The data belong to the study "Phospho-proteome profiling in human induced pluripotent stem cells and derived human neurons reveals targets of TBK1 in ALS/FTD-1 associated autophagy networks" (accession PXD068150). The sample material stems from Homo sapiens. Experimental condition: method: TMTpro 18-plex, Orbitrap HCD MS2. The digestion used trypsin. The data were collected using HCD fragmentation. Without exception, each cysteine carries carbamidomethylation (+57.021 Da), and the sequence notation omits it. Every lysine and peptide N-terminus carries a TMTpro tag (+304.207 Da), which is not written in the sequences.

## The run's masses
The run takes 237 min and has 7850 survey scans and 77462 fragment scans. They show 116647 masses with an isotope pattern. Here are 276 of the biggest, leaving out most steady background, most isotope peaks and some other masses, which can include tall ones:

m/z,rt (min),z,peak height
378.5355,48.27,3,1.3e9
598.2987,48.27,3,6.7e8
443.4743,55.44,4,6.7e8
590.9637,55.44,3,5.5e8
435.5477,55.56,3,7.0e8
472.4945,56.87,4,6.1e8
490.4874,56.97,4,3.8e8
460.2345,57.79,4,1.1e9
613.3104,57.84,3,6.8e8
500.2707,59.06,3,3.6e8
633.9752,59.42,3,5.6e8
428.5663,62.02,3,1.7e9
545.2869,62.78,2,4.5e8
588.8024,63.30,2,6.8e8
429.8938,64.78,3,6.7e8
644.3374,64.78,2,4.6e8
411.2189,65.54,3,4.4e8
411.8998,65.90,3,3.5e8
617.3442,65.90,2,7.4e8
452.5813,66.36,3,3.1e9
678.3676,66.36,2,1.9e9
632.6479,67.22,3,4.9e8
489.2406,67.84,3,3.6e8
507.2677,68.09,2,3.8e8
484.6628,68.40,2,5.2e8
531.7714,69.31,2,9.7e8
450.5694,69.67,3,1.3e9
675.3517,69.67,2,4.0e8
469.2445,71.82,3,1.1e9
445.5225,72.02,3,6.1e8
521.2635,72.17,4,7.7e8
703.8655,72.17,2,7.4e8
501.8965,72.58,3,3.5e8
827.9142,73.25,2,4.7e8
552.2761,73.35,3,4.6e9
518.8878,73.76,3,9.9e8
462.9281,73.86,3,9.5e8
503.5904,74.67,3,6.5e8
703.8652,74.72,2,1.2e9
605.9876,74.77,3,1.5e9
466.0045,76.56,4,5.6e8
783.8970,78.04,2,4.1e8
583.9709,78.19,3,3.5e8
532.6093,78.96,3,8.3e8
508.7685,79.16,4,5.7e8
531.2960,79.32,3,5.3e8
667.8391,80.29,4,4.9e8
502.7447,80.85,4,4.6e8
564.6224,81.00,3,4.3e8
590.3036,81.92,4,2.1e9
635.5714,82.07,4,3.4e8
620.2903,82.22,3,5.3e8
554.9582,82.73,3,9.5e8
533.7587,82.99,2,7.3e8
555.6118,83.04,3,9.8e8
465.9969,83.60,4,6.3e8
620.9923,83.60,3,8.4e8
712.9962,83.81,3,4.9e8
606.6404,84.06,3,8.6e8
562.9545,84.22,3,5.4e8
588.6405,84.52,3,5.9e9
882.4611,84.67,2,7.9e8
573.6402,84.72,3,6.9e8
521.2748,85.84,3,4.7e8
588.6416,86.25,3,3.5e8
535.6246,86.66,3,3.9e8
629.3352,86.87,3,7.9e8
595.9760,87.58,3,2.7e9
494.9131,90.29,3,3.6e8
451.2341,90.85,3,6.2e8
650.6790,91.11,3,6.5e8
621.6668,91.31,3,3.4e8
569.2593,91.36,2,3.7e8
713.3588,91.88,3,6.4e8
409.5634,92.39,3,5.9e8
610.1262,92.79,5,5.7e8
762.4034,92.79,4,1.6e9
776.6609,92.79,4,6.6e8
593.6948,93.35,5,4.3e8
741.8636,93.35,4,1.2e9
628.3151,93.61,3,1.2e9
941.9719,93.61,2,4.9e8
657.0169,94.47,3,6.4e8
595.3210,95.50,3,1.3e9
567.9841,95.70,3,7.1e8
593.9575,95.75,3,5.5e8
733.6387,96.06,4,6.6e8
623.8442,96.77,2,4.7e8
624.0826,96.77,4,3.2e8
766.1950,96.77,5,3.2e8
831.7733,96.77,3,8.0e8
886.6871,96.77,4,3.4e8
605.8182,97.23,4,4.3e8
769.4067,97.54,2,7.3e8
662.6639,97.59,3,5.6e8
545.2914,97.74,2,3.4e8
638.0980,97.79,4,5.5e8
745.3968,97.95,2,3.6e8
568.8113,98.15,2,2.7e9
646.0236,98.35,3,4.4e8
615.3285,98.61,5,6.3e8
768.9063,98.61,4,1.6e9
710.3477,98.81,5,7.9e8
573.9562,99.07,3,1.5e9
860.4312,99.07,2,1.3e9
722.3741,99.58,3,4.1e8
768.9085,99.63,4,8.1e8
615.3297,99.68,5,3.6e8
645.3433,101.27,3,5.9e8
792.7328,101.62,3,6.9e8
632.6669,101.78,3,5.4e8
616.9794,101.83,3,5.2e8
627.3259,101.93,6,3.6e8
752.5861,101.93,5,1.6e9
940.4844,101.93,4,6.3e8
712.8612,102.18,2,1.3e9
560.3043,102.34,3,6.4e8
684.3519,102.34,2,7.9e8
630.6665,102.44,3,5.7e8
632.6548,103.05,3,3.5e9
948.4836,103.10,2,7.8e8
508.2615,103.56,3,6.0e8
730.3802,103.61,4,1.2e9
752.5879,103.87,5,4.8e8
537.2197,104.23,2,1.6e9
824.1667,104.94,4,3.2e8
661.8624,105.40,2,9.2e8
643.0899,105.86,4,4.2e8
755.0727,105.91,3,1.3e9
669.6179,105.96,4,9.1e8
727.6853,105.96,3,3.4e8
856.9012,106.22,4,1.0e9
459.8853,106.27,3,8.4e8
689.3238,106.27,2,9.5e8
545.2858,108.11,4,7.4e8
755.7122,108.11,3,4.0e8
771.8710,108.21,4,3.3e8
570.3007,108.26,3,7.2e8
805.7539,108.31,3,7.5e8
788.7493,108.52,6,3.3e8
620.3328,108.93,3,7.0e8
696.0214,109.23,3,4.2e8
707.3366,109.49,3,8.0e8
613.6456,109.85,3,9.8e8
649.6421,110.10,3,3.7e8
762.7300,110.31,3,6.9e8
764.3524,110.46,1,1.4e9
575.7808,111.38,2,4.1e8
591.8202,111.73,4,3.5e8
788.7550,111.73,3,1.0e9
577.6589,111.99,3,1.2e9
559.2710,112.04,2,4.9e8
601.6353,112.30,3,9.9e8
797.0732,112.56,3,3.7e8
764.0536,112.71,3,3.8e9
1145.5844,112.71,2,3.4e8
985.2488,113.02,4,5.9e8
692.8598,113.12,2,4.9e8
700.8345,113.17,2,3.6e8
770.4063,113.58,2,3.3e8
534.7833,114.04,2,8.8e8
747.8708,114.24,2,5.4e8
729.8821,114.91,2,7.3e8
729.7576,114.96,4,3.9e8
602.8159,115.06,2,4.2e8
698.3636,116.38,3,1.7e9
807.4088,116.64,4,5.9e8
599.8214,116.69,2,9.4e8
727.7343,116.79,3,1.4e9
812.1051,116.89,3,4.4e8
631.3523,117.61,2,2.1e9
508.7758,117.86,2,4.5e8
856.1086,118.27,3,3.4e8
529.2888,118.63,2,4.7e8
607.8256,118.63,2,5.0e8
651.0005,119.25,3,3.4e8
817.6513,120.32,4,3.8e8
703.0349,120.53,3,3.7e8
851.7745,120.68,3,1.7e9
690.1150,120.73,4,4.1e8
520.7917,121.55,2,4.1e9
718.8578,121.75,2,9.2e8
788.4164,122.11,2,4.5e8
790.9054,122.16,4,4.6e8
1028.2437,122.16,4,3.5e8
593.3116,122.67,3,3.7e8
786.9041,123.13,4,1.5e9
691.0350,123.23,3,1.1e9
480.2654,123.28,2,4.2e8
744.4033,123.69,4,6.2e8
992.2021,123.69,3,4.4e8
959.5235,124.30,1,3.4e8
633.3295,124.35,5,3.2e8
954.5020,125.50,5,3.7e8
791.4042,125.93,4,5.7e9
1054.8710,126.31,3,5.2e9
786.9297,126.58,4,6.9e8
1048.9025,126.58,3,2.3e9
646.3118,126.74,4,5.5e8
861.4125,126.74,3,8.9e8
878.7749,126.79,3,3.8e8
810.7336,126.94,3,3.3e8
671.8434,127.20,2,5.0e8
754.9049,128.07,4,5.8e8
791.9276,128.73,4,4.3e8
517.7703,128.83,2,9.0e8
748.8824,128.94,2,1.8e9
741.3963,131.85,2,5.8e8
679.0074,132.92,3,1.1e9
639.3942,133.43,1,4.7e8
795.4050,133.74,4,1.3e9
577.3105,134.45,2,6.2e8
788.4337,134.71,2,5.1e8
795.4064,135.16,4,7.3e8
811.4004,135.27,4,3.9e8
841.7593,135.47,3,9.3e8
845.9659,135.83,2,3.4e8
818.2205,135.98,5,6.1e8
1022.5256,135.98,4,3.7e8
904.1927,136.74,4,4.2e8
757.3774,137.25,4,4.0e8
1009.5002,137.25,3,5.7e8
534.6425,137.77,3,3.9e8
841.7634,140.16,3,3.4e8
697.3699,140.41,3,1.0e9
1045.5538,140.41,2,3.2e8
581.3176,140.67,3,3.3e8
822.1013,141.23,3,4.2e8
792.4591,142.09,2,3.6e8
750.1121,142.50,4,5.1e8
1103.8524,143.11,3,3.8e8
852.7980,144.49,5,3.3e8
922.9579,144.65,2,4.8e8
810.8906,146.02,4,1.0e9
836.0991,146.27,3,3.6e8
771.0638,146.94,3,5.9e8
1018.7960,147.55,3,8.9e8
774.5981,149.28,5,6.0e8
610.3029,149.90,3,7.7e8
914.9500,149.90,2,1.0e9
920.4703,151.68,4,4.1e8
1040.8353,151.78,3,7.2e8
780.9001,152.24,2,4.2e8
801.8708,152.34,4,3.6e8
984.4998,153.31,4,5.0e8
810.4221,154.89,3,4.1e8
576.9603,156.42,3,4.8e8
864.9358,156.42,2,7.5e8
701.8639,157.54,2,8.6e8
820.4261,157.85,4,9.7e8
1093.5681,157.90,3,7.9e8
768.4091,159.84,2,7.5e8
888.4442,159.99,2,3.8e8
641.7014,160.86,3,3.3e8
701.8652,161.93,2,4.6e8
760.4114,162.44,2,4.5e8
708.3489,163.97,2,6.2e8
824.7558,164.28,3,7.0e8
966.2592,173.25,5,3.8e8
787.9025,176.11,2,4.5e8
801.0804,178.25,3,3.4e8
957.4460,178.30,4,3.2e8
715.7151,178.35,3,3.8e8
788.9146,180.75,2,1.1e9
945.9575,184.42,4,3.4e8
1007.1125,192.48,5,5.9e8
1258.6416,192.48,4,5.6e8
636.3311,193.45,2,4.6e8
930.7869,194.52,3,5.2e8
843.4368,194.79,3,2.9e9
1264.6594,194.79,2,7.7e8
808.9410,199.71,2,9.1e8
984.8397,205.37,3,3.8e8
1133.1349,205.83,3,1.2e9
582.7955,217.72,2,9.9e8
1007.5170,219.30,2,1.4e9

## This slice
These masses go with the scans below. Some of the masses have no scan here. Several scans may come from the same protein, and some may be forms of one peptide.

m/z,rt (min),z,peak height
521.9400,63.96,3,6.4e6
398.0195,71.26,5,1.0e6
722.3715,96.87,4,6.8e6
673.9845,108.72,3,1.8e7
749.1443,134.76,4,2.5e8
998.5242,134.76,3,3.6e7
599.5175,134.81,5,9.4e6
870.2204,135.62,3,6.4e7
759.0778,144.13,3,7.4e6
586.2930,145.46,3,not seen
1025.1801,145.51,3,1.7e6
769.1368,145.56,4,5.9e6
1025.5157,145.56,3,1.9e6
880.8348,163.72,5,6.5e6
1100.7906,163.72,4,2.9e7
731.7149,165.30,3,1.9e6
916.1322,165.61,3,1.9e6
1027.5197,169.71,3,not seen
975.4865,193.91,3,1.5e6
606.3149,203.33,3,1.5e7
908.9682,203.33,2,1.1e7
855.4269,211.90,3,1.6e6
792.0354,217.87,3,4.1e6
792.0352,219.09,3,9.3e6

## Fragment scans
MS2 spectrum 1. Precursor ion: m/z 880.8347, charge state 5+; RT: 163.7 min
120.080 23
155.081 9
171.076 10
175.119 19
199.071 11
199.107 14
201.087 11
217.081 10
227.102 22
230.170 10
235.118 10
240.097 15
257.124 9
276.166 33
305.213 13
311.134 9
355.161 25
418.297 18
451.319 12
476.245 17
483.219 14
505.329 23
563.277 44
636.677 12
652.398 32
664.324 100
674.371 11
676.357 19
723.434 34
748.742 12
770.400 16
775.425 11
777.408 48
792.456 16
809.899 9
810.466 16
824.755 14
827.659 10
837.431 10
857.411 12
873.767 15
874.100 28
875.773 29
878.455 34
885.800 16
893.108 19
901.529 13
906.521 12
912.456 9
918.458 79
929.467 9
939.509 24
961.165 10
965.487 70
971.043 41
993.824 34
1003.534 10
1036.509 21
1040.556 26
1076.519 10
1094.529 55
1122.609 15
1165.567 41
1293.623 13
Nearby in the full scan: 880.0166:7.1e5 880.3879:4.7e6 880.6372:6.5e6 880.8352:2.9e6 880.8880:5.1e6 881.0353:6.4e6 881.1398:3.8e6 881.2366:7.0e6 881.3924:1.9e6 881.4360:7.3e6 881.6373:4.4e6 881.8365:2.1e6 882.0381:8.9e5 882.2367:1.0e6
What each peak is:
175.119  y1
276.166  y2
476.245  y4
563.277  y5
664.324  y6
777.408  y7
878.455  y8
965.487  y9
1094.529  y10
1165.567  y11
1293.623  y12
418.297  b1
505.329  b2
652.398  b3
723.434  b4
810.466  b5
939.509  b6
1040.556  b7
906.521  b11^2+
971.043  b12^2+
837.431  b17^3+
875.773  b18^3+
918.458  b19^3+
993.824  b21^3+
1036.509  b22^3+
1076.519  y10-H2O
792.456  b5-H2O
1122.609  b15-H3PO4^2+
199.071  internal SE-H2O
199.107  internal TP
201.087  internal AE
217.081  internal SE
227.102  internal EP
235.118  internal PH
257.124  internal QQ
355.161  internal QPE
483.219  internal QPEQ
901.529  internal PLEKE
120.080  F immonium
305.213  tag ion
Possible identities:
1. LSFASETPLEKEPHS[Phospho]PADQPEQQAESTLTSAETR, 0.99
From: Zinc finger protein 106 (ZNF106, Q9H2Y7)

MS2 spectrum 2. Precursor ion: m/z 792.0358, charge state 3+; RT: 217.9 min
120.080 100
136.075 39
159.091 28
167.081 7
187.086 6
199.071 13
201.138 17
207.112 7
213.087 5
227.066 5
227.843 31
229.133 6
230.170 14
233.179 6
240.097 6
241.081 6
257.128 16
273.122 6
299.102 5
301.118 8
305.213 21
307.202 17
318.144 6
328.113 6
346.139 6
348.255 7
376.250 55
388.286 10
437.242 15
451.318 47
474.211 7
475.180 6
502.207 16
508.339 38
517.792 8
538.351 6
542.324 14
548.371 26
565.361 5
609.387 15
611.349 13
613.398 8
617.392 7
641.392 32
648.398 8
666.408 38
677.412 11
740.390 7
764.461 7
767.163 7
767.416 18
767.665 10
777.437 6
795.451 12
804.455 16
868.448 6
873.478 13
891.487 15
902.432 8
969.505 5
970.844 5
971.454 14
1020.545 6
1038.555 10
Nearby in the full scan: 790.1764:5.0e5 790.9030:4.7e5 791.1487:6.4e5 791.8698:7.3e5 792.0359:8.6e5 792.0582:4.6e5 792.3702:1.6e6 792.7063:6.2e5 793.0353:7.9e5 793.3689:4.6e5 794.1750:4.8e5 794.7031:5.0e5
What each peak is:
451.318  y1
508.339  y2
609.387  y3
666.408  y4
795.451  y5
376.250  b1
902.432  b5
648.398  y4-H2O
777.437  y5-H2O
542.324  b3-H3PO4
641.392  b4-H3PO4
804.455  b5-H3PO4
891.487  b6-H3PO4
971.454  b6-H2O
1038.555  b7-H3PO4
348.255  a1
120.080  F immonium
136.075  Y immonium
305.213  tag ion
Possible identities:
1. APS[Phospho]VYSFFS[Phospho]EEGTGK, 0.98
From: Zinc finger protein 106 (ZNF106, Q9H2Y7)

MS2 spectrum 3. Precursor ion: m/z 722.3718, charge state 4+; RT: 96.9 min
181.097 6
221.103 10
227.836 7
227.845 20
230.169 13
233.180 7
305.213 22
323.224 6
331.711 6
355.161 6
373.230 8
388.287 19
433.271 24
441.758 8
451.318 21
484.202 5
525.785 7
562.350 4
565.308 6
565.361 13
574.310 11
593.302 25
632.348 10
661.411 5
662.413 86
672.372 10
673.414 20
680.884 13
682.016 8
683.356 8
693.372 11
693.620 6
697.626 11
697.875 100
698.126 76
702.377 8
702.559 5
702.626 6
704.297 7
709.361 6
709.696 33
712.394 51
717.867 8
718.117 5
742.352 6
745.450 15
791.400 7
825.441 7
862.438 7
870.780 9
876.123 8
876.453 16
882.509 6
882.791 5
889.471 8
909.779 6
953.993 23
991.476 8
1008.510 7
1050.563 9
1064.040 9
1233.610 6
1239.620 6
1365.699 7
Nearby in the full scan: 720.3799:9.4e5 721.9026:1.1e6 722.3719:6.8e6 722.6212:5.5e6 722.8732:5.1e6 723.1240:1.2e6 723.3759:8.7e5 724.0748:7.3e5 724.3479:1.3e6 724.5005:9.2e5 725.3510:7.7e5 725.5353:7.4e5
What each peak is:
451.318  y1
565.361  y2
662.413  y3
331.711  y3^2+
433.271  b1
593.302  b2
791.400  b4
862.438  b5
991.476  b6
712.394  b7^2+
825.441  b9^2+
889.471  b10^2+
953.993  b11^2+
682.016  b12^3+
742.352  b13^3+
745.450  y4-H3PO4
373.230  y4-H3PO4^2+
882.509  y5-H3PO4
441.758  y5-H3PO4^2+
1365.699  y9-H3PO4
683.356  y9-H3PO4^2+
1064.040  b13-H3PO4^2+
565.308  a2
697.875  precursor-H3PO4^4+
717.867  precursor-H2O^4+
718.117  precursor-NH3^4+
355.161  internal PEQ
484.202  internal PEQE
562.350  internal EK
305.213  tag ion
698.126  precursor-H3PO4^4+ isotope
Possible identities:
1. QCPTAEKPEQEHT[Phospho]PNK, 0.99
From: Zinc finger protein 106 (ZNF106, Q9H2Y7)

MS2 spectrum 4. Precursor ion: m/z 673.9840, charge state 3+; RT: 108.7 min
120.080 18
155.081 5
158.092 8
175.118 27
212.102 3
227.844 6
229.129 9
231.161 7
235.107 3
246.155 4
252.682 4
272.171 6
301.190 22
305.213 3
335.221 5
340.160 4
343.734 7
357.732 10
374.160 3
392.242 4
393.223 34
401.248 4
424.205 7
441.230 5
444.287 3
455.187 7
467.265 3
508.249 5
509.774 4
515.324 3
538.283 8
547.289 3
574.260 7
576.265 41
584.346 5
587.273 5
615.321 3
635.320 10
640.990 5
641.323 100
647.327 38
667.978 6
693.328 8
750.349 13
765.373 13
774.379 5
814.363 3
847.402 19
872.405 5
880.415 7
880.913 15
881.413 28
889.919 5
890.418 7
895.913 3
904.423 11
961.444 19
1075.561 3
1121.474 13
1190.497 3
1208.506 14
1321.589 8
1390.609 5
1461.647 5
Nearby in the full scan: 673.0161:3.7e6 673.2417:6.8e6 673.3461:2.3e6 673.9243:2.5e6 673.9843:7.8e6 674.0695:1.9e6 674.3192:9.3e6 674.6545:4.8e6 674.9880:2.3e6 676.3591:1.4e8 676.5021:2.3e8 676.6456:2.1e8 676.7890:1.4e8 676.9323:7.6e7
What each peak is:
175.118  y1
246.155  y2
393.223  y3
508.249  y4
693.328  y6
750.349  y7
847.402  y8
424.205  y8^2+
904.423  y9
961.444  y10
1121.474  y11
1208.506  y12
1321.589  y13
231.161  b1^2+
587.273  b8^2+
814.363  b13^2+
158.092  y1-NH3
229.129  y2-NH3
1190.497  y12-H2O
1390.609  y14-H3PO4
1461.647  y15-H3PO4
515.324  b2-NH3
301.190  b3-H3PO4^2+
357.732  b4-H3PO4^2+
401.248  b5-H3PO4^2+
441.230  b5-H2O^2+
509.774  b7-H3PO4^2+
1075.561  b8-H3PO4
538.283  b8-H3PO4^2+
615.321  b10-H3PO4^2+
765.373  b13-H3PO4^2+
641.323  precursor-H3PO4^3+
667.978  precursor-H2O^3+
155.081  internal GP
212.102  internal GGP
340.160  internal PGGQ
455.187  internal PGGQD
120.080  F immonium
305.213  tag ion
Possible identities:
1. RAS[Phospho]LSCGGPGGQDFAR, 0.99
From: HMG box-containing protein 1 (HBP1, O60381)

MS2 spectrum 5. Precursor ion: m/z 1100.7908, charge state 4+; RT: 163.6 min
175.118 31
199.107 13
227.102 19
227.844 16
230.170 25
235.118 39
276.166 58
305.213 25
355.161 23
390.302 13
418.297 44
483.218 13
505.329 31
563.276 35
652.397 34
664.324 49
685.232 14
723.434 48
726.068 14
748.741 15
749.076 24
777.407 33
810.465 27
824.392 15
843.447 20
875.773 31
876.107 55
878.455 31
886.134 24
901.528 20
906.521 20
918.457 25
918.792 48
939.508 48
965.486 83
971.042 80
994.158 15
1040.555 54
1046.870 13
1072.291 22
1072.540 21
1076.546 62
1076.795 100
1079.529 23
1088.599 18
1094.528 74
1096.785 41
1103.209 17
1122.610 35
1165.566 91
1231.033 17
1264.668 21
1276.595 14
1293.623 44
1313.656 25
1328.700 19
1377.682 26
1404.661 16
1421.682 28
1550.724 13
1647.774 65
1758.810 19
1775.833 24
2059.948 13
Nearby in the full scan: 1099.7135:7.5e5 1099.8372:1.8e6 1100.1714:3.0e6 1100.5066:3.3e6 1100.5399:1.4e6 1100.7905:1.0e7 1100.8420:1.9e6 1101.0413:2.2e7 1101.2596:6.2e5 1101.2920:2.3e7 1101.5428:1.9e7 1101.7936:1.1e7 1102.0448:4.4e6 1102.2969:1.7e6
The same neutral mass as scan 1, in a different charge state and at about the same time. The peaks in common include scan 1's y5, y6, y7, y8, y9, y10, y11 and y12.
What each peak is:
175.118  y1
276.166  y2
563.276  y5
664.324  y6
777.407  y7
878.455  y8
965.486  y9
1094.528  y10
1165.566  y11
1293.623  y12
1421.682  y13
1550.724  y14
1647.774  y15
824.392  y15^2+
1775.833  y16
418.297  b1
505.329  b2
652.397  b3
723.434  b4
810.465  b5
939.508  b6
1040.555  b7
906.521  b11^2+
971.042  b12^2+
875.773  b18^3+
918.457  b19^3+
1276.595  y12-NH3
1404.661  y13-NH3
1758.810  y16-NH3
1122.610  b15-H3PO4^2+
390.302  a1
199.107  internal TP
227.102  internal EP
235.118  internal PH
355.161  internal QPE
483.218  internal QPEQ
685.232  internal PHS[Phospho]PAD
901.528  internal PLEKE
305.213  tag ion
876.107  b18^3+ isotope
918.792  b19^3+ isotope
Possible identities:
1. LSFASETPLEKEPHS[Phospho]PADQPEQQAESTLTSAETR, 0.99
From: Zinc finger protein 106 (ZNF106, Q9H2Y7)

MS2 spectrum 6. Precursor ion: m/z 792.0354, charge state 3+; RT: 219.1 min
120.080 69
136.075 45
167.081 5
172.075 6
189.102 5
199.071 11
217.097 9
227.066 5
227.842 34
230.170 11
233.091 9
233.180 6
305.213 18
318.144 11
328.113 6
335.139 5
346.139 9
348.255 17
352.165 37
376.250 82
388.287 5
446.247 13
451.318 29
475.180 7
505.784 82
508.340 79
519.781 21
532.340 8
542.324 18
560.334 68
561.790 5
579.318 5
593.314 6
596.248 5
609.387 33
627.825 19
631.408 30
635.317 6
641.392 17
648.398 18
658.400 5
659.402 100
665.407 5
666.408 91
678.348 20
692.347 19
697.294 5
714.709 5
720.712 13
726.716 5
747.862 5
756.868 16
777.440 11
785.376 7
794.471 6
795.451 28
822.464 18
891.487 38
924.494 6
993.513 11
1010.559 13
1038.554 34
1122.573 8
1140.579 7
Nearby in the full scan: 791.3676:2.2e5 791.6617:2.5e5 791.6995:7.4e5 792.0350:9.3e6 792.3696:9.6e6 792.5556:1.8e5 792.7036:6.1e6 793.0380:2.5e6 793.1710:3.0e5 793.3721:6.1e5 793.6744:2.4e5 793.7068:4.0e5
Same precursor as scan 2. A modification may sit on another residue here, which would move the fragments between the two sites. The peaks in common include scan 2's b1, y1, y2, y3, y4 and y5.
What each peak is:
451.318  y1
508.340  y2
609.387  y3
666.408  y4
795.451  y5
924.494  y6
376.250  b1
560.334  b3
659.402  b4
822.464  b5
648.398  y4-H2O
777.440  y5-H2O
993.513  y7-H3PO4
1140.579  y8-H3PO4
542.324  b3-H2O
641.392  b4-H2O
891.487  b6-H3PO4
1038.554  b7-H3PO4
348.255  a1
532.340  a3
631.408  a4
794.471  a5
120.080  F immonium
136.075  Y immonium
305.213  tag ion
Possible identities:
1. APSVYS[Phospho]FFS[Phospho]EEGTGK, 0.99
From: Zinc finger protein 106 (ZNF106, Q9H2Y7)

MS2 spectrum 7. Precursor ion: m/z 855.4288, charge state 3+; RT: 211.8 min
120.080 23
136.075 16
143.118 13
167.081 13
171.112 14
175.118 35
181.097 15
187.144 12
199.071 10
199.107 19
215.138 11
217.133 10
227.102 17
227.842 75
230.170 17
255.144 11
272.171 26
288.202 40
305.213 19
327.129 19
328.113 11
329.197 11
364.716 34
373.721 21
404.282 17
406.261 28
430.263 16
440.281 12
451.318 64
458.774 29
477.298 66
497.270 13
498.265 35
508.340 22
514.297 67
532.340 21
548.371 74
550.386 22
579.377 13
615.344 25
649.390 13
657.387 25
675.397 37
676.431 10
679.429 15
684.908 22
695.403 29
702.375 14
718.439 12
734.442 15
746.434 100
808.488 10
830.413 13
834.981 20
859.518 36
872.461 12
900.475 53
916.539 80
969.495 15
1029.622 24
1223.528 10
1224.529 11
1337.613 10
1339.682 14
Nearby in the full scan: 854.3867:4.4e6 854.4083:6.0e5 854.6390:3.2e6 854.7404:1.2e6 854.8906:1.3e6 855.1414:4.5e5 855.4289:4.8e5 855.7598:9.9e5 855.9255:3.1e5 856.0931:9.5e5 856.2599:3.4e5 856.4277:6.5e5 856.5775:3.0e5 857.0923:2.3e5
What each peak is:
175.118  y1
288.202  y2
514.297  y4
615.344  y5
702.375  y6
900.475  y8
406.261  b1
477.298  b2
675.397  b4
746.434  b5
859.518  b6
916.539  b7
1029.622  b8
497.270  y4-NH3
969.495  y9-H3PO4
1223.528  y11-H3PO4
657.387  b4-H2O
718.439  a5
143.118  internal LG-CO
171.112  internal LG
181.097  internal PT-H2O
187.144  internal IT-CO
199.107  internal PT
215.138  internal IT
227.102  internal PE
305.213  tag ion
1224.529  y11-H3PO4 isotope
Possible identities:
1. TAPTALGITLS[Phospho]SS[Phospho]PTSTPELR, 0.40
2. TAPTALGITLSS[Phospho]S[Phospho]PTSTPELR, 0.40
3. TAPTALGIT[Phospho]LSSS[Phospho]PTSTPELR, 0.10
These differ only in where the modification sits.
From: Multiple PDZ domain protein (MPDZ, O75970)

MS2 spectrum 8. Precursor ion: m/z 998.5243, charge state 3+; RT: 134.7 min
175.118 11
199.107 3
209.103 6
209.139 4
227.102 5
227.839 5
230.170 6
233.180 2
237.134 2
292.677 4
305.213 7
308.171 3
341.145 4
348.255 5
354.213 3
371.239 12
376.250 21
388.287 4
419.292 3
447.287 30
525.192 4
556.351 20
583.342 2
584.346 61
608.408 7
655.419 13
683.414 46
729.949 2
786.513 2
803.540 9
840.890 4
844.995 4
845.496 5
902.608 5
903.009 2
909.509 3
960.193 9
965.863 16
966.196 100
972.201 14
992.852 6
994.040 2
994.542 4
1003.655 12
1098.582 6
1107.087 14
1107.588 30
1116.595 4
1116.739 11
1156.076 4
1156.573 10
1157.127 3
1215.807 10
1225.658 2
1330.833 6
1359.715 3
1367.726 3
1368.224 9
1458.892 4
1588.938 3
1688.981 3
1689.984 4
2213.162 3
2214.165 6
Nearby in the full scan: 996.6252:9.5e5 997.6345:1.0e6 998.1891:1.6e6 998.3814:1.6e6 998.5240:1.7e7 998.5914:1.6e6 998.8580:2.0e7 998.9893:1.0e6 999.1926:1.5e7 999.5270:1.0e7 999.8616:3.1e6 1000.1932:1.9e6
What each peak is:
175.118  y1
371.239  y3
803.540  y4
902.608  y5
1003.655  y6
1116.739  y7
1215.807  y8
608.408  y8^2+
1330.833  y9
1458.892  y10
729.949  y10^2+
1688.981  y12
844.995  y12^2+
1156.076  y17^2+
376.250  b1
447.287  b2
584.346  b3
292.677  b3^2+
683.414  b4
909.509  b6
354.213  y3-NH3
786.513  y4-NH3
994.040  y15-H3PO4^2+
2213.162  y17-H3PO4
1107.087  y17-H3PO4^2+
840.890  b13-H3PO4^2+
348.255  a1
419.292  a2
556.351  a3
655.419  a4
965.863  precursor-H3PO4^3+
992.852  precursor-NH3^3+
199.107  internal PE-CO
209.103  internal AH
209.139  internal HV-CO
227.102  internal PE
237.134  internal HV
308.171  internal AHV
341.145  internal PEN
305.213  tag ion
845.496  y12^2+ isotope
994.542  y15-H3PO4^2+ isotope
1107.588  y17-H3PO4^2+ isotope
1156.573  y17^2+ isotope
1689.984  y12 isotope
2214.165  y17-H3PO4 isotope
Possible identities:
1. AAHVPENS[Phospho]DTEQDVLTVKPVR, 0.99
From: Zinc finger protein 106 (ZNF106, Q9H2Y7)

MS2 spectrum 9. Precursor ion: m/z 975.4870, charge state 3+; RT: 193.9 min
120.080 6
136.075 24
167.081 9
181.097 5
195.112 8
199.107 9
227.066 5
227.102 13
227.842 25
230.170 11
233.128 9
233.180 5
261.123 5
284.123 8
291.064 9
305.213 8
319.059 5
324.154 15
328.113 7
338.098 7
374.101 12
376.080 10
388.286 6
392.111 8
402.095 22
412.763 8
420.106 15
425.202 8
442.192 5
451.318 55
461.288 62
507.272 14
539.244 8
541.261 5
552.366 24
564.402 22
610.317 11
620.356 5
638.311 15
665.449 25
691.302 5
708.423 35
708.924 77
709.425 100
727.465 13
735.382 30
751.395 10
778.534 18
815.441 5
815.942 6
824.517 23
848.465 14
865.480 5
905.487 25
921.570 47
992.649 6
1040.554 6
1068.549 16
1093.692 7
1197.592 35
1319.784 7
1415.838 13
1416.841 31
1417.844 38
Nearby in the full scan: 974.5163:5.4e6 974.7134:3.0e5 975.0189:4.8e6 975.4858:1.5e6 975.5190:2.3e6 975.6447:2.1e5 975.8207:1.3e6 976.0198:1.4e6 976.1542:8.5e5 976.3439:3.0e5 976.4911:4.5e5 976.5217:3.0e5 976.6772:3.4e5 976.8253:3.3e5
What each peak is:
451.318  y1
564.402  y2
727.465  y3
824.517  y4
412.763  y4^2+
921.570  y5
461.288  y5^2+
507.272  b2
620.356  b3
735.382  b4
848.465  b5
905.487  b6
1068.549  b7
1197.592  b8
815.441  y13-H3PO4^2+
1040.554  a7
284.123  internal PEG
442.192  internal PEGSA
136.075  Y immonium
305.213  tag ion
815.942  y13-H3PO4^2+ isotope
Possible identities:
1. SDLDLGYEPEGSAS[Phospho]PTPPYLK, 0.60
2. SDLDLGYEPEGSASPT[Phospho]PPYLK, 0.25
3. SDLDLGYEPEGS[Phospho]ASPTPPYLK, 0.10
These differ only in where the modification sits.
From: Axin-1 (AXIN1, O15169)

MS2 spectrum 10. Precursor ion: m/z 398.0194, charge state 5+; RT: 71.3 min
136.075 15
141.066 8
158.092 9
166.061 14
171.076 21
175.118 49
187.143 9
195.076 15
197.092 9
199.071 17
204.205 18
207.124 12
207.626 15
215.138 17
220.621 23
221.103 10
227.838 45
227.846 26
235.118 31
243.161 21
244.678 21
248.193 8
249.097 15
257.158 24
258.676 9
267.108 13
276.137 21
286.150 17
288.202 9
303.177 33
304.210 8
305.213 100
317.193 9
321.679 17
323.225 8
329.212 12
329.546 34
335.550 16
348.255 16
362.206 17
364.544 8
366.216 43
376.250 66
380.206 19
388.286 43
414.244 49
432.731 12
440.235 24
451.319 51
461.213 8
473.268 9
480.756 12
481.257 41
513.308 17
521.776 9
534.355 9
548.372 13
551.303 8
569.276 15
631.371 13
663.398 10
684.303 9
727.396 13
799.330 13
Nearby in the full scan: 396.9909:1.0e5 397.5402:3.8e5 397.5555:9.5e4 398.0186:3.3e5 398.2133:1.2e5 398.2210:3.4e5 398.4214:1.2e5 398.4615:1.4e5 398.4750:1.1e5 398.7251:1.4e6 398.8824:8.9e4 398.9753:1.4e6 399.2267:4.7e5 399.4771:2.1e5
What each peak is:
175.118  y1
303.177  y2
440.235  y3
220.621  y3^2+
569.276  y4
684.303  y5
799.330  y6
376.250  b1
513.308  b2
257.158  b2^2+
321.679  b3^2+
473.268  b7^3+
158.092  y1-NH3
286.150  y2-NH3
276.137  y4-H2O^2+
348.255  a1
305.213  tag ion
Possible identities:
1. AHELKDDEHQR, 0.99
From: AFG1-like ATPase (AFG1L, Q8WV93)

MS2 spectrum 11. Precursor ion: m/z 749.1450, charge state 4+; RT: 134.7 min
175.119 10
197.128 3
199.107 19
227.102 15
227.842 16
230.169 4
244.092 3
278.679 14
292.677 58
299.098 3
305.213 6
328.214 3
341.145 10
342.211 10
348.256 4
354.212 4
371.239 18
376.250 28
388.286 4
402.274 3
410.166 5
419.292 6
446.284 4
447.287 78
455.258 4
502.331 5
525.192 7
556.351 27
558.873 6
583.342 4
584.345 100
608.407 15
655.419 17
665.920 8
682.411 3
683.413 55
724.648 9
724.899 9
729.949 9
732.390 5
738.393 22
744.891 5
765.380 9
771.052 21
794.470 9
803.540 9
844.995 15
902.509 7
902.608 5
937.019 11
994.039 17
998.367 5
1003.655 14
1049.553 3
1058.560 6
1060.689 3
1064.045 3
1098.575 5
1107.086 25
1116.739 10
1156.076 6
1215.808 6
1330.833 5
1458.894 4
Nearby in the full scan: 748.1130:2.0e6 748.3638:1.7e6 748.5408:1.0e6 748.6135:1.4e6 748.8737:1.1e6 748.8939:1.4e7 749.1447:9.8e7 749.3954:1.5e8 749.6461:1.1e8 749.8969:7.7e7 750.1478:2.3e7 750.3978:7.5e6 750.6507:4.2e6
The same neutral mass as scan 8, in a different charge state and at about the same time. The peaks in common include that scan's y7, y8, y8^2+, y9, y10, y10^2+, y12^2+ and y17^2+.
What each peak is:
175.119  y1
371.239  y3
803.540  y4
402.274  y4^2+
902.608  y5
1003.655  y6
502.331  y6^2+
1116.739  y7
558.873  y7^2+
1215.808  y8
608.407  y8^2+
1330.833  y9
665.920  y9^2+
1458.894  y10
729.949  y10^2+
794.470  y11^2+
844.995  y12^2+
902.509  y13^2+
1156.076  y17^2+
771.052  y17^3+
376.250  b1
447.287  b2
584.345  b3
292.677  b3^2+
683.413  b4
342.211  b4^2+
455.258  b6^2+
354.212  y3-NH3
937.019  y14-H3PO4^2+
994.039  y15-H3PO4^2+
1058.560  y16-H3PO4^2+
1107.086  y17-H3PO4^2+
348.256  a1
419.292  a2
556.351  a3
655.419  a4
724.648  precursor-H3PO4^4+
744.891  precursor-NH3^4+
197.128  internal VP
199.107  internal PE-CO
227.102  internal PE
244.092  internal EN
341.145  internal PEN
305.213  tag ion
724.899  precursor-H3PO4^4+ isotope
Possible identities:
1. AAHVPENS[Phospho]DTEQDVLTVKPVR, 0.98
From: Zinc finger protein 106 (ZNF106, Q9H2Y7)

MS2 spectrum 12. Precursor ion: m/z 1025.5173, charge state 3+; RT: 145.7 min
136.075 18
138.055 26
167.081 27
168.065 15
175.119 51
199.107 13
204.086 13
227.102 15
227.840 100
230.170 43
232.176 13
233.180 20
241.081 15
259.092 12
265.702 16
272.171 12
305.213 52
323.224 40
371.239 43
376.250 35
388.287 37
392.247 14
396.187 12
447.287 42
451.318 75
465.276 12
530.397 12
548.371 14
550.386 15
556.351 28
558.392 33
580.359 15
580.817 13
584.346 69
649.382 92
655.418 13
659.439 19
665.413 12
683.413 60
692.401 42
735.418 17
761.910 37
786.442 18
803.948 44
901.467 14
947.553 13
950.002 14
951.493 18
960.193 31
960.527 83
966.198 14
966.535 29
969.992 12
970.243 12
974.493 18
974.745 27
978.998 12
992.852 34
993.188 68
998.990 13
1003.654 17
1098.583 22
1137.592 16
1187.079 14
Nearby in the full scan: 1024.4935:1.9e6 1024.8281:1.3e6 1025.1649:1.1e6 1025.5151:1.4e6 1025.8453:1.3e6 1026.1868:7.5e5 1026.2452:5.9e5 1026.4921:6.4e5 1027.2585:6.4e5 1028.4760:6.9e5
What each peak is:
175.119  y1
371.239  y3
1003.654  y6
376.250  b1
447.287  b2
584.346  b3
683.413  b4
556.351  a3
655.418  a4
305.213  tag ion
Possible identities:
1. AAHVPENS[Phospho]DT[Phospho]EQDVLTVKPVR with an M+1 precursor, 0.65
From: Zinc finger protein 106 (ZNF106, Q9H2Y7), if the peptide is right

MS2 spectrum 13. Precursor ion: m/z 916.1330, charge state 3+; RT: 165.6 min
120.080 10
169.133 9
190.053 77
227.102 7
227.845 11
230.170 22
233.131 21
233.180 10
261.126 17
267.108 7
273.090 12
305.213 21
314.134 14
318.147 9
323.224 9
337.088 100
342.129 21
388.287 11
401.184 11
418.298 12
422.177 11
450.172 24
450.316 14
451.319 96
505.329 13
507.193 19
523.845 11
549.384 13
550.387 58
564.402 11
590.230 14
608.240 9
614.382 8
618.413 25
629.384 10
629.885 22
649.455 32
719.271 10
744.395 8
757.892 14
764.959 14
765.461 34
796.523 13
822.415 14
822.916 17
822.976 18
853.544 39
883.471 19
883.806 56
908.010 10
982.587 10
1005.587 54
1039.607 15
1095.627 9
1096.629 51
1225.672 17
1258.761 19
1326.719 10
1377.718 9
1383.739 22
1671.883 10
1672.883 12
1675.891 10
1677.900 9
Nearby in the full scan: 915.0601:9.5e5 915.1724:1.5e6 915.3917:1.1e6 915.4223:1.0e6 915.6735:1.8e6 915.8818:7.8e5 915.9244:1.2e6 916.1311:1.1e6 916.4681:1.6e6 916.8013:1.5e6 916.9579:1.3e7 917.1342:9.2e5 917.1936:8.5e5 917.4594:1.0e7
What each peak is:
451.319  y1
564.402  y2
1005.587  y6
418.298  b1
505.329  b2
618.413  b3
744.395  y10-H3PO4^2+
1377.718  b10-H3PO4
757.892  b11-H3PO4^2+
822.415  b12-H3PO4^2+
883.471  precursor-H3PO4^3+
314.134  internal PES
120.080  F immonium
305.213  tag ion
822.916  b12-H3PO4^2+ isotope
883.806  precursor-H3PO4^3+ isotope
Possible identities:
1. LSLPESTES[Phospho]FHEPSQELK, 0.60
2. LSLPES[Phospho]TESFHEPSQELK, 0.30
3. LSLPEST[Phospho]ESFHEPSQELK, 0.10
These differ only in where the modification sits.
From: Zinc finger protein 106 (ZNF106, Q9H2Y7)

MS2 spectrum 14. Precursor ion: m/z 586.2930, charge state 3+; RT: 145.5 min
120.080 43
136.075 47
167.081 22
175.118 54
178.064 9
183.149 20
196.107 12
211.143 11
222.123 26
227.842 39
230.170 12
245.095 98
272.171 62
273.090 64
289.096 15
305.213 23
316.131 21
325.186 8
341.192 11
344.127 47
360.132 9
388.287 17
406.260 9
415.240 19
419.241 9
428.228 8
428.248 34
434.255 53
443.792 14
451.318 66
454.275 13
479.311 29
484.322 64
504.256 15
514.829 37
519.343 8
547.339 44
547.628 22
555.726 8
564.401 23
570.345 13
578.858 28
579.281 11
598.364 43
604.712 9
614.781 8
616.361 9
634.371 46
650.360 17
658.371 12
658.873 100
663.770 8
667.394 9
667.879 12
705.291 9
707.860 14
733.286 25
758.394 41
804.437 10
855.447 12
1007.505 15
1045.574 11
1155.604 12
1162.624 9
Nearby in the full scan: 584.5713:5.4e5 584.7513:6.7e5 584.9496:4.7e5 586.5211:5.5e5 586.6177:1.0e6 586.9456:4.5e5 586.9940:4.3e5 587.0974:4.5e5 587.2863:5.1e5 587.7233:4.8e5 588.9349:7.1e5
What each peak is:
175.118  y1
484.322  y4
598.364  y5
758.394  y6
855.447  y7
428.228  y7^2+
434.255  b1
547.339  b2
634.371  b3
616.361  b3-H2O
804.437  b5-H3PO4
406.260  a1
519.343  a2
325.186  internal NPI
305.213  tag ion
Possible identities:
1. ELSTS[Phospho]PCNPIVR, 0.80
2. ELST[Phospho]SPCNPIVR, 0.15
These differ only in where the modification sits.
From: Zinc finger protein 106 (ZNF106, Q9H2Y7)

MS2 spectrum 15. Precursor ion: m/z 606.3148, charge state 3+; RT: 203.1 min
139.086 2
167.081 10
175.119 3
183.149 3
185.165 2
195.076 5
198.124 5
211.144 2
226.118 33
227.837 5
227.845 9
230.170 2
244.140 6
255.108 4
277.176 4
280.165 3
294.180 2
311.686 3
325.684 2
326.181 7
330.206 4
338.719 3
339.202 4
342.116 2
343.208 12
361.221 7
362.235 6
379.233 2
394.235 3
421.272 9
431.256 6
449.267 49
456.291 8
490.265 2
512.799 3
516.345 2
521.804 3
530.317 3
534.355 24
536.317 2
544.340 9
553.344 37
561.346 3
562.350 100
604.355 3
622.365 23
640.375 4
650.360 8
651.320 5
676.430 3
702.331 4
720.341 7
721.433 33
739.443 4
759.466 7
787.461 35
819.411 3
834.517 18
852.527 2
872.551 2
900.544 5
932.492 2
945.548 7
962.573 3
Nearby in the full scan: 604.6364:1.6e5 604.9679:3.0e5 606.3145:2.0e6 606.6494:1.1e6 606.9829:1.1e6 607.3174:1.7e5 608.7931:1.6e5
What each peak is:
175.119  y1
342.116  y2
651.320  y5
362.235  b1
449.267  b2
562.350  b3
787.461  b5
900.544  b6
244.140  y2-H3PO4
343.208  y3-H3PO4
456.291  y4-H3PO4
553.344  y5-H3PO4
277.176  y5-H3PO4^2+
720.341  y6-H3PO4
819.411  y7-H3PO4
932.492  y8-H3PO4
431.256  b2-H2O
544.340  b3-H2O
421.272  a2
534.355  a3
759.466  a5
872.551  a6
183.149  internal LP-CO
198.124  internal PQ-CO
211.144  internal LP
226.118  internal PQ
339.202  internal LPQ
Possible identities:
1. GSLPQLVS[Phospho]PIVS[Phospho]R, 0.99
From: Multiple PDZ domain protein (MPDZ, O75970)

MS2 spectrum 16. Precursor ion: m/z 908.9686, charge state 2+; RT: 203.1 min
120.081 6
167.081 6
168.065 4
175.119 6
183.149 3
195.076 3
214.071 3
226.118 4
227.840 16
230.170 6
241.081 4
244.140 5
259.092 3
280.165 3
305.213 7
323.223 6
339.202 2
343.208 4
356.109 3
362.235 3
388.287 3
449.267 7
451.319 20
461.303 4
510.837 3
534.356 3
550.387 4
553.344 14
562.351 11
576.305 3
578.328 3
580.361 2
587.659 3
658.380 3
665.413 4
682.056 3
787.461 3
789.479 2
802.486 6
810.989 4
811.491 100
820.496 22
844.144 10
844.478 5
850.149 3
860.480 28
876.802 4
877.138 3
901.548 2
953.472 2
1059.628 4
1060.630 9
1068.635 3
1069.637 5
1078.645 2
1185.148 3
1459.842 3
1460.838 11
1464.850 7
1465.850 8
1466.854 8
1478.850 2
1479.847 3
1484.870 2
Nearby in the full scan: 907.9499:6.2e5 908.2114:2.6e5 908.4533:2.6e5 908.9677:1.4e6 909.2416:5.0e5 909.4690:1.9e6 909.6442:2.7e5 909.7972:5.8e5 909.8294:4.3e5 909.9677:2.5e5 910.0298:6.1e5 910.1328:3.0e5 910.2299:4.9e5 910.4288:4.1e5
The same neutral mass as scan 15, at another charge and at about the same time. Shared peaks include that scan's b1, b2, b3, b5 and y1.
What each peak is:
175.119  y1
362.235  b1
449.267  b2
562.351  b3
787.461  b5
244.140  y2-H3PO4
343.208  y3-H3PO4
553.344  y5-H3PO4
1068.635  b8-H3PO4
534.356  a3
305.213  tag ion
Possible identities:
1. GSLPQLVS[Phospho]PIVS[Phospho]R, 0.90
From: Multiple PDZ domain protein (MPDZ, O75970)

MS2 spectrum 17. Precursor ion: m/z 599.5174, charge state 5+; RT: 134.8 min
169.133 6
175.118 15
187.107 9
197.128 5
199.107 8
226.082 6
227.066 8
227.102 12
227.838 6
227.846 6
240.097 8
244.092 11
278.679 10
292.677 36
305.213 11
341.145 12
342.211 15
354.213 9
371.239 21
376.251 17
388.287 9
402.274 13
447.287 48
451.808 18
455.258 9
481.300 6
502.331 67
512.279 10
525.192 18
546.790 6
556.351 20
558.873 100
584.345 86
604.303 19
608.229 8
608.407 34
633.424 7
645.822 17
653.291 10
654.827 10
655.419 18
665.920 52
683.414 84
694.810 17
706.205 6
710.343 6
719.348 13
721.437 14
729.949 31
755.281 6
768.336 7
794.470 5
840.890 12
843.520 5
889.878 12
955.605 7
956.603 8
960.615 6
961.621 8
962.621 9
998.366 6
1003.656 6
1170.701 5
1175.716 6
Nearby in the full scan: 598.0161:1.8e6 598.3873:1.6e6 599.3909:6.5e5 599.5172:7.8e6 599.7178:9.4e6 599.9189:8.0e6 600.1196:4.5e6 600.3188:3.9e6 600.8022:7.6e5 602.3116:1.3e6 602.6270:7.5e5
Same neutral mass as scan 11, at another charge and at about the same time. Recurring here: scan 11's y4^2+, y6, y6^2+, y7^2+, y8^2+, y9^2+, y10^2+ and y11^2+.
What each peak is:
175.118  y1
371.239  y3
402.274  y4^2+
451.808  y5^2+
1003.656  y6
502.331  y6^2+
558.873  y7^2+
608.407  y8^2+
665.920  y9^2+
729.949  y10^2+
794.470  y11^2+
376.251  b1
447.287  b2
584.345  b3
292.677  b3^2+
683.414  b4
342.211  b4^2+
455.258  b6^2+
512.279  b7^2+
653.291  b9^2+
768.336  b11^2+
889.878  b13^2+
354.213  y3-NH3
721.437  y10-NH3^2+
546.790  b8-H3PO4^2+
604.303  b9-H3PO4^2+
654.827  b10-H3PO4^2+
694.810  b10-H2O^2+
719.348  b11-H3PO4^2+
840.890  b13-H3PO4^2+
556.351  a3
655.419  a4
169.133  internal VP-CO
197.128  internal VP
199.107  internal PE-CO
226.082  internal EN-H2O
227.102  internal PE
244.092  internal EN
341.145  internal PEN
633.424  internal TVK
305.213  tag ion
Possible identities:
1. AAHVPENS[Phospho]DTEQDVLTVKPVR, 0.99
From: Zinc finger protein 106 (ZNF106, Q9H2Y7)

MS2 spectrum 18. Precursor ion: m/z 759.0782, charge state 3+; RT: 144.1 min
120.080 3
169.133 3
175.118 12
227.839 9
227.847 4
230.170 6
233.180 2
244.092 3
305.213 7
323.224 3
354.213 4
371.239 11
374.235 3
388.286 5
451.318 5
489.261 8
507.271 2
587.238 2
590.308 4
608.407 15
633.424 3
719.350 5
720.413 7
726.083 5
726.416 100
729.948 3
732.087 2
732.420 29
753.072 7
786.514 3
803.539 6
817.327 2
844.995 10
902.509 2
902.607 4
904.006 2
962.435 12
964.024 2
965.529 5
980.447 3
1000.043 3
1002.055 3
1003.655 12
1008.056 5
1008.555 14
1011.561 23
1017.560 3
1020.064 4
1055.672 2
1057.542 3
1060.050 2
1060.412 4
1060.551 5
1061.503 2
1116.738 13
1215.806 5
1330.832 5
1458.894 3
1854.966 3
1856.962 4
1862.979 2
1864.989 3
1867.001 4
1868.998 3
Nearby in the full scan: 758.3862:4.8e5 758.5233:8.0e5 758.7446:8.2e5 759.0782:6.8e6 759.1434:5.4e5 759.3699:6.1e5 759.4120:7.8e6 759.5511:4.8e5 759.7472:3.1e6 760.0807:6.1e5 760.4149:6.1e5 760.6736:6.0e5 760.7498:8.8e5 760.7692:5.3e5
Compared with scan 17, the neutral mass is about 718.34 Da lighter. Shared peaks include that scan's y1, y3, y6, y8^2+ and y10^2+.
What each peak is:
175.118  y1
371.239  y3
803.539  y4
902.607  y5
1003.655  y6
1116.738  y7
1215.806  y8
608.407  y8^2+
1330.832  y9
1458.894  y10
729.948  y10^2+
844.995  y12^2+
902.509  y13^2+
587.238  b2
817.327  b4
1060.412  b6
354.213  y3-NH3
786.514  y4-NH3
489.261  b2-H3PO4
590.308  b3-H3PO4
719.350  b4-H3PO4
962.435  b6-H3PO4
1061.503  b7-H3PO4
904.006  b11-H3PO4^2+
726.416  precursor-H3PO4^3+
753.072  precursor-H2O^3+
244.092  internal QD
633.424  internal TVK
305.213  tag ion
Possible identities:
1. S[Phospho]DTEQDVLTVKPVR, 0.98
From: Zinc finger protein 106 (ZNF106, Q9H2Y7)

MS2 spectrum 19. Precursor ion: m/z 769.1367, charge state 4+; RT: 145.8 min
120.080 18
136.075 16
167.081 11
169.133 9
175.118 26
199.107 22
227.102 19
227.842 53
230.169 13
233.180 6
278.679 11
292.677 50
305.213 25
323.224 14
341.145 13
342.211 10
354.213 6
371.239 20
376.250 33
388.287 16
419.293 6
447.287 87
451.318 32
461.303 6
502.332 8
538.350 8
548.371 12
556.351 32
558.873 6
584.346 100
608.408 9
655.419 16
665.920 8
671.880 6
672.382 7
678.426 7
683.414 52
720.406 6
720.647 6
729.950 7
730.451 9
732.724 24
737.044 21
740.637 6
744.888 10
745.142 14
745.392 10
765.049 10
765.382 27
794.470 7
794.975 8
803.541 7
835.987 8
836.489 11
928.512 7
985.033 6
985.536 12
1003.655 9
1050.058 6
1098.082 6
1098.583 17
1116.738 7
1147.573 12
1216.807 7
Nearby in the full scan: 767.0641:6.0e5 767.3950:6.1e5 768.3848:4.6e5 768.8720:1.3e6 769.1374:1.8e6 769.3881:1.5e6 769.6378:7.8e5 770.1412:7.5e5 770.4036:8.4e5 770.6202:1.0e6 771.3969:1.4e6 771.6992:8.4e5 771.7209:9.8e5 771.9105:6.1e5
Against scan 8, the neutral mass is about 79.97 Da heavier. The peaks in common include scan 8's b4, y1, y3, y4, y6, y7, y8^2+ and y10^2+.
What each peak is:
175.118  y1
371.239  y3
803.541  y4
1003.655  y6
502.332  y6^2+
1116.738  y7
558.873  y7^2+
608.408  y8^2+
665.920  y9^2+
729.950  y10^2+
794.470  y11^2+
376.250  b1
447.287  b2
584.346  b3
292.677  b3^2+
683.414  b4
342.211  b4^2+
354.213  y3-NH3
835.987  y12-H3PO4^2+
419.293  a2
556.351  a3
655.419  a4
199.107  internal PE-CO
227.102  internal PE
341.145  internal PEN
305.213  tag ion
730.451  y10^2+ isotope
794.975  y11^2+ isotope
836.489  y12-H3PO4^2+ isotope
Possible identities:
1. AAHVPENS[Phospho]DT[Phospho]EQDVLTVKPVR, 0.99
From: Zinc finger protein 106 (ZNF106, Q9H2Y7)

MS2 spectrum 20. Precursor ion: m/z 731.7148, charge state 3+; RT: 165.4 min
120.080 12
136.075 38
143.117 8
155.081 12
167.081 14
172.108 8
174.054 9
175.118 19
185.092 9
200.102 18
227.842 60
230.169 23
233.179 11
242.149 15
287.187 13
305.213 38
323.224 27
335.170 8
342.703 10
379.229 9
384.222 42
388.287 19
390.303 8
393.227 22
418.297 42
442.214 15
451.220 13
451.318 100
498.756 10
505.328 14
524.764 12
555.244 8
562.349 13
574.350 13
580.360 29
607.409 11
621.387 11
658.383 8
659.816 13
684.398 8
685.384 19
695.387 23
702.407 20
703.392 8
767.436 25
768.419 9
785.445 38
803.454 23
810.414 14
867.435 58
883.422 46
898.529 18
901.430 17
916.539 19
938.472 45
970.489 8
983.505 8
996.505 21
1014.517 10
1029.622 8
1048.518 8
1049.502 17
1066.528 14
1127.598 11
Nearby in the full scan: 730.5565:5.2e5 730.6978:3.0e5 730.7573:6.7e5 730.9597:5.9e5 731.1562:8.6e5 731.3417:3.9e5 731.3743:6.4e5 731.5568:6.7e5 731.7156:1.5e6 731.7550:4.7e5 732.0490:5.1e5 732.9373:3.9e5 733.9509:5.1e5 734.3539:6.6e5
What each peak is:
451.318  y1
580.360  y2
695.387  y3
810.414  y4
867.435  y5
938.472  y6
1066.528  y7
418.297  b1
505.328  b2
901.430  b5
1014.517  b6
1127.598  b7
562.349  y2-H2O
1048.518  y7-H2O
1049.502  y7-NH3
524.764  y7-H2O^2+
574.350  b3-H3PO4
702.407  b4-H3PO4
803.454  b5-H3PO4
883.422  b5-H2O
916.539  b6-H3PO4
996.505  b6-H2O
1029.622  b7-H3PO4
390.303  a1
172.108  internal QA-CO
200.102  internal QA
242.149  internal IQ
305.213  tag ion
Possible identities:
1. LSS[Phospho]QTLIQAGDDEK, 0.98
From: Kelch-like protein 3 (KLHL3, Q9UH77)

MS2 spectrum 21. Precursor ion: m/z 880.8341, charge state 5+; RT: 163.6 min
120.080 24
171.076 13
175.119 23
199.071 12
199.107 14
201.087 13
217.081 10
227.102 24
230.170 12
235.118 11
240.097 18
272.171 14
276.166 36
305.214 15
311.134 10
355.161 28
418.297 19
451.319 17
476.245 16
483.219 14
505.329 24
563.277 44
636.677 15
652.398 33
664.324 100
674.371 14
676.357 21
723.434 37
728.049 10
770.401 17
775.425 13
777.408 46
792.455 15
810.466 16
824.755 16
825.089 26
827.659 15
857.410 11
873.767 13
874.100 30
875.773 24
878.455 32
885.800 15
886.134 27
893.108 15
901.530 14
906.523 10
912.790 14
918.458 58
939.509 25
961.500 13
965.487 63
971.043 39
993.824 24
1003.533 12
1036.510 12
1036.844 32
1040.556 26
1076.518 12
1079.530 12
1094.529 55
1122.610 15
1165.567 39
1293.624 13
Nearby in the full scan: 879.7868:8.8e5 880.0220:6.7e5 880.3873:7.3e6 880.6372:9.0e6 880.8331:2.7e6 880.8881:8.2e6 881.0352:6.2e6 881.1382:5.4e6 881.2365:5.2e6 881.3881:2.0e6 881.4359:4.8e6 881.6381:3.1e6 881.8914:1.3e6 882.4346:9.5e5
The same neutral mass as scan 5, at another charge and at about the same time. Shared peaks include that scan's y5, y6, y7, y8, y9, y10, y11 and y12.
What each peak is:
175.119  y1
276.166  y2
476.245  y4
563.277  y5
664.324  y6
777.408  y7
878.455  y8
965.487  y9
1094.529  y10
1165.567  y11
1293.624  y12
418.297  b1
505.329  b2
652.398  b3
723.434  b4
810.466  b5
939.509  b6
1040.556  b7
906.523  b11^2+
971.043  b12^2+
875.773  b18^3+
918.458  b19^3+
993.824  b21^3+
1036.510  b22^3+
1076.518  y10-H2O
792.455  b5-H2O
1122.610  b15-H3PO4^2+
199.071  internal SE-H2O
199.107  internal TP
201.087  internal AE
217.081  internal SE
227.102  internal EP
235.118  internal PH
355.161  internal QPE
483.219  internal QPEQ
901.530  internal PLEKE
120.080  F immonium
305.214  tag ion
1036.844  b22^3+ isotope
Possible identities:
1. LSFASETPLEKEPHS[Phospho]PADQPEQQAESTLTSAETR, 0.99
From: Zinc finger protein 106 (ZNF106, Q9H2Y7)

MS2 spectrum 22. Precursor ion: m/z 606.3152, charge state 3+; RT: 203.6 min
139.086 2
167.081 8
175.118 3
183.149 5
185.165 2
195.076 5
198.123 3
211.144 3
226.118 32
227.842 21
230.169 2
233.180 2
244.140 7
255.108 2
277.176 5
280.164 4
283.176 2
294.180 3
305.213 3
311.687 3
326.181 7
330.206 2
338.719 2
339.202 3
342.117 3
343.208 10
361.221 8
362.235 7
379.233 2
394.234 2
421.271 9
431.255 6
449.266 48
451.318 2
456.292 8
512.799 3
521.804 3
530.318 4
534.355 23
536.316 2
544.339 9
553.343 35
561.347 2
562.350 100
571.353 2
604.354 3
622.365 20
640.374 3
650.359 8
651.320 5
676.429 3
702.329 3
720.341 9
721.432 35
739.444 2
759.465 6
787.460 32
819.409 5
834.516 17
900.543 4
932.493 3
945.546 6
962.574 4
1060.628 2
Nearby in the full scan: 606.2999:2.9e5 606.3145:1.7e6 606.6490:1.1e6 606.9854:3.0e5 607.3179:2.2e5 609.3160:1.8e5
Same neutral mass as scan 16, in a different charge state. The peaks in common include scan 16's b1, b2, b3, b5 and y1.
What each peak is:
175.118  y1
342.117  y2
651.320  y5
362.235  b1
449.266  b2
562.350  b3
787.460  b5
900.543  b6
244.140  y2-H3PO4
343.208  y3-H3PO4
456.292  y4-H3PO4
553.343  y5-H3PO4
277.176  y5-H3PO4^2+
720.341  y6-H3PO4
819.409  y7-H3PO4
932.493  y8-H3PO4
431.255  b2-H2O
544.339  b3-H2O
421.271  a2
534.355  a3
759.465  a5
183.149  internal LP-CO
198.123  internal PQ-CO
211.144  internal LP
226.118  internal PQ
339.202  internal LPQ
305.213  tag ion
Possible identities:
1. GSLPQLVS[Phospho]PIVS[Phospho]R, 0.99
From: Multiple PDZ domain protein (MPDZ, O75970)

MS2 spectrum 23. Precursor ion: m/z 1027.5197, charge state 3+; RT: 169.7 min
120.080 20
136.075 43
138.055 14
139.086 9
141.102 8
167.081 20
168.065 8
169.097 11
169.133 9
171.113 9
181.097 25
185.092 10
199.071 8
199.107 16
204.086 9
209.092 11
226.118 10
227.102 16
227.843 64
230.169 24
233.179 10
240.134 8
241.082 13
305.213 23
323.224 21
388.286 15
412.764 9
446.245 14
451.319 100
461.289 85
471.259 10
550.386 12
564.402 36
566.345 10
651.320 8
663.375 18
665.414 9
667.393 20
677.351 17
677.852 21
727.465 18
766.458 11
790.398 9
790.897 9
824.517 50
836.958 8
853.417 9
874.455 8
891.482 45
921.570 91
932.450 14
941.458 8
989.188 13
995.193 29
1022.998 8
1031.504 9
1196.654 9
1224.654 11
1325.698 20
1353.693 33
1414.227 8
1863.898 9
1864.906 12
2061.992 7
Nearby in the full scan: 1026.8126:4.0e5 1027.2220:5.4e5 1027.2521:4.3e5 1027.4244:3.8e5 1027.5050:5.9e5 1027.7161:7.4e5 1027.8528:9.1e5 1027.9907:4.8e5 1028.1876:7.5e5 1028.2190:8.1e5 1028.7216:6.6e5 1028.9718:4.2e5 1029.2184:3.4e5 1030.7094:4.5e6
What each peak is:
451.319  y1
564.402  y2
727.465  y3
824.517  y4
412.764  y4^2+
921.570  y5
461.289  y5^2+
663.375  b3
891.482  b5
446.245  b5^2+
1224.654  b8
1353.693  b9
677.351  b9^2+
790.398  b11^2+
874.455  b5-NH3
853.417  b13-H3PO4^2+
1863.898  b15-H3PO4
932.450  b15-H3PO4^2+
2061.992  b17-H3PO4
1031.504  b17-H3PO4^2+
1196.654  a8
1325.698  a9
167.081  internal SP-H2O
171.113  internal LG
181.097  internal PT-H2O
185.092  internal SP
199.107  internal PT
209.092  internal EP-H2O
227.102  internal EP
471.259  internal PPYL
136.075  Y immonium
305.213  tag ion
677.852  b9^2+ isotope
790.897  b11^2+ isotope
1864.906  b15-H3PO4 isotope
Possible identities:
1. RSDLDLGYEPEGS[Phospho]ASPTPPYLK, 0.60
2. RSDLDLGYEPEGSAS[Phospho]PTPPYLK, 0.25
3. RSDLDLGYEPEGSASPT[Phospho]PPYLK, 0.15
These differ only in where the modification sits.
From: Axin-1 (AXIN1, O15169)

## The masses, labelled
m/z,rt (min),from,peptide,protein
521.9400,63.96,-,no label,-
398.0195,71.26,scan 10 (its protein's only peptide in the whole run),AHELKDDEHQR,AFG1L (rests on one peptide)
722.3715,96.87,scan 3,QCPTAEKPEQEHT[Phospho]PNK,ZNF106
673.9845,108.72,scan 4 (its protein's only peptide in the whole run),RAS[Phospho]LSCGGPGGQDFAR,HBP1 (rests on one peptide)
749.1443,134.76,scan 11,AAHVPENS[Phospho]DTEQDVLTVKPVR,ZNF106
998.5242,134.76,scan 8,AAHVPENS[Phospho]DTEQDVLTVKPVR,ZNF106
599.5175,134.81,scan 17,AAHVPENS[Phospho]DTEQDVLTVKPVR,ZNF106
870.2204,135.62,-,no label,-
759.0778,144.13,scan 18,S[Phospho]DTEQDVLTVKPVR,ZNF106
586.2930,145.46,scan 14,ELSTS[Phospho]PCNPIVR (site uncertain),ZNF106
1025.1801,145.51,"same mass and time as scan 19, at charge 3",AAHVPENS[Phospho]DT[Phospho]EQDVLTVKPVR,ZNF106
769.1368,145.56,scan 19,AAHVPENS[Phospho]DT[Phospho]EQDVLTVKPVR,ZNF106
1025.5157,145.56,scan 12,AAHVPENS[Phospho]DT[Phospho]EQDVLTVKPVR with an M+1 precursor (uncertain),"ZNF106, if the peptide is right"
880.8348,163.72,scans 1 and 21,LSFASETPLEKEPHS[Phospho]PADQPEQQAESTLTSAETR,ZNF106
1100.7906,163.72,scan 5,LSFASETPLEKEPHS[Phospho]PADQPEQQAESTLTSAETR,ZNF106
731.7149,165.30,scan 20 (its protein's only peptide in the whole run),LSS[Phospho]QTLIQAGDDEK,KLHL3 (rests on one peptide)
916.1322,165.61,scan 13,LSLPESTES[Phospho]FHEPSQELK (site uncertain),ZNF106
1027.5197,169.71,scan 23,RSDLDLGYEPEGS[Phospho]ASPTPPYLK (site uncertain),AXIN1
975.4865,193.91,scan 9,SDLDLGYEPEGSAS[Phospho]PTPPYLK (site uncertain),AXIN1
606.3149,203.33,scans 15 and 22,GSLPQLVS[Phospho]PIVS[Phospho]R,MPDZ
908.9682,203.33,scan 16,GSLPQLVS[Phospho]PIVS[Phospho]R,MPDZ
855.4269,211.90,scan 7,TAPTALGITLS[Phospho]SS[Phospho]PTSTPELR (site uncertain),MPDZ
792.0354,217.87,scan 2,APS[Phospho]VYSFFS[Phospho]EEGTGK,ZNF106
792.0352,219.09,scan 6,APSVYS[Phospho]FFS[Phospho]EEGTGK,ZNF106

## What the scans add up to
- Scans 1, 2, 3, 5, 6, 8, 11, 13, 14, 17, 18, 19 and 21: 7 peptides of Zinc finger protein 106 (ZNF106, Q9H2Y7). These scans cover residues 431-446, 637-648, 870-884, 1248-1265, 1314-1347 and 1363-1383 of its 1883 residues. Scan 12 may belong here too.
- Scans 7, 15, 16 and 22: 2 peptides of Multiple PDZ domain protein (MPDZ, O75970). These scans cover residues 223-235 and 342-362 of its 2070 residues.
- Scans 9 and 23: 2 peptides of Axin-1 (AXIN1, O15169). These scans cover residues 63-84 of its 862 residues.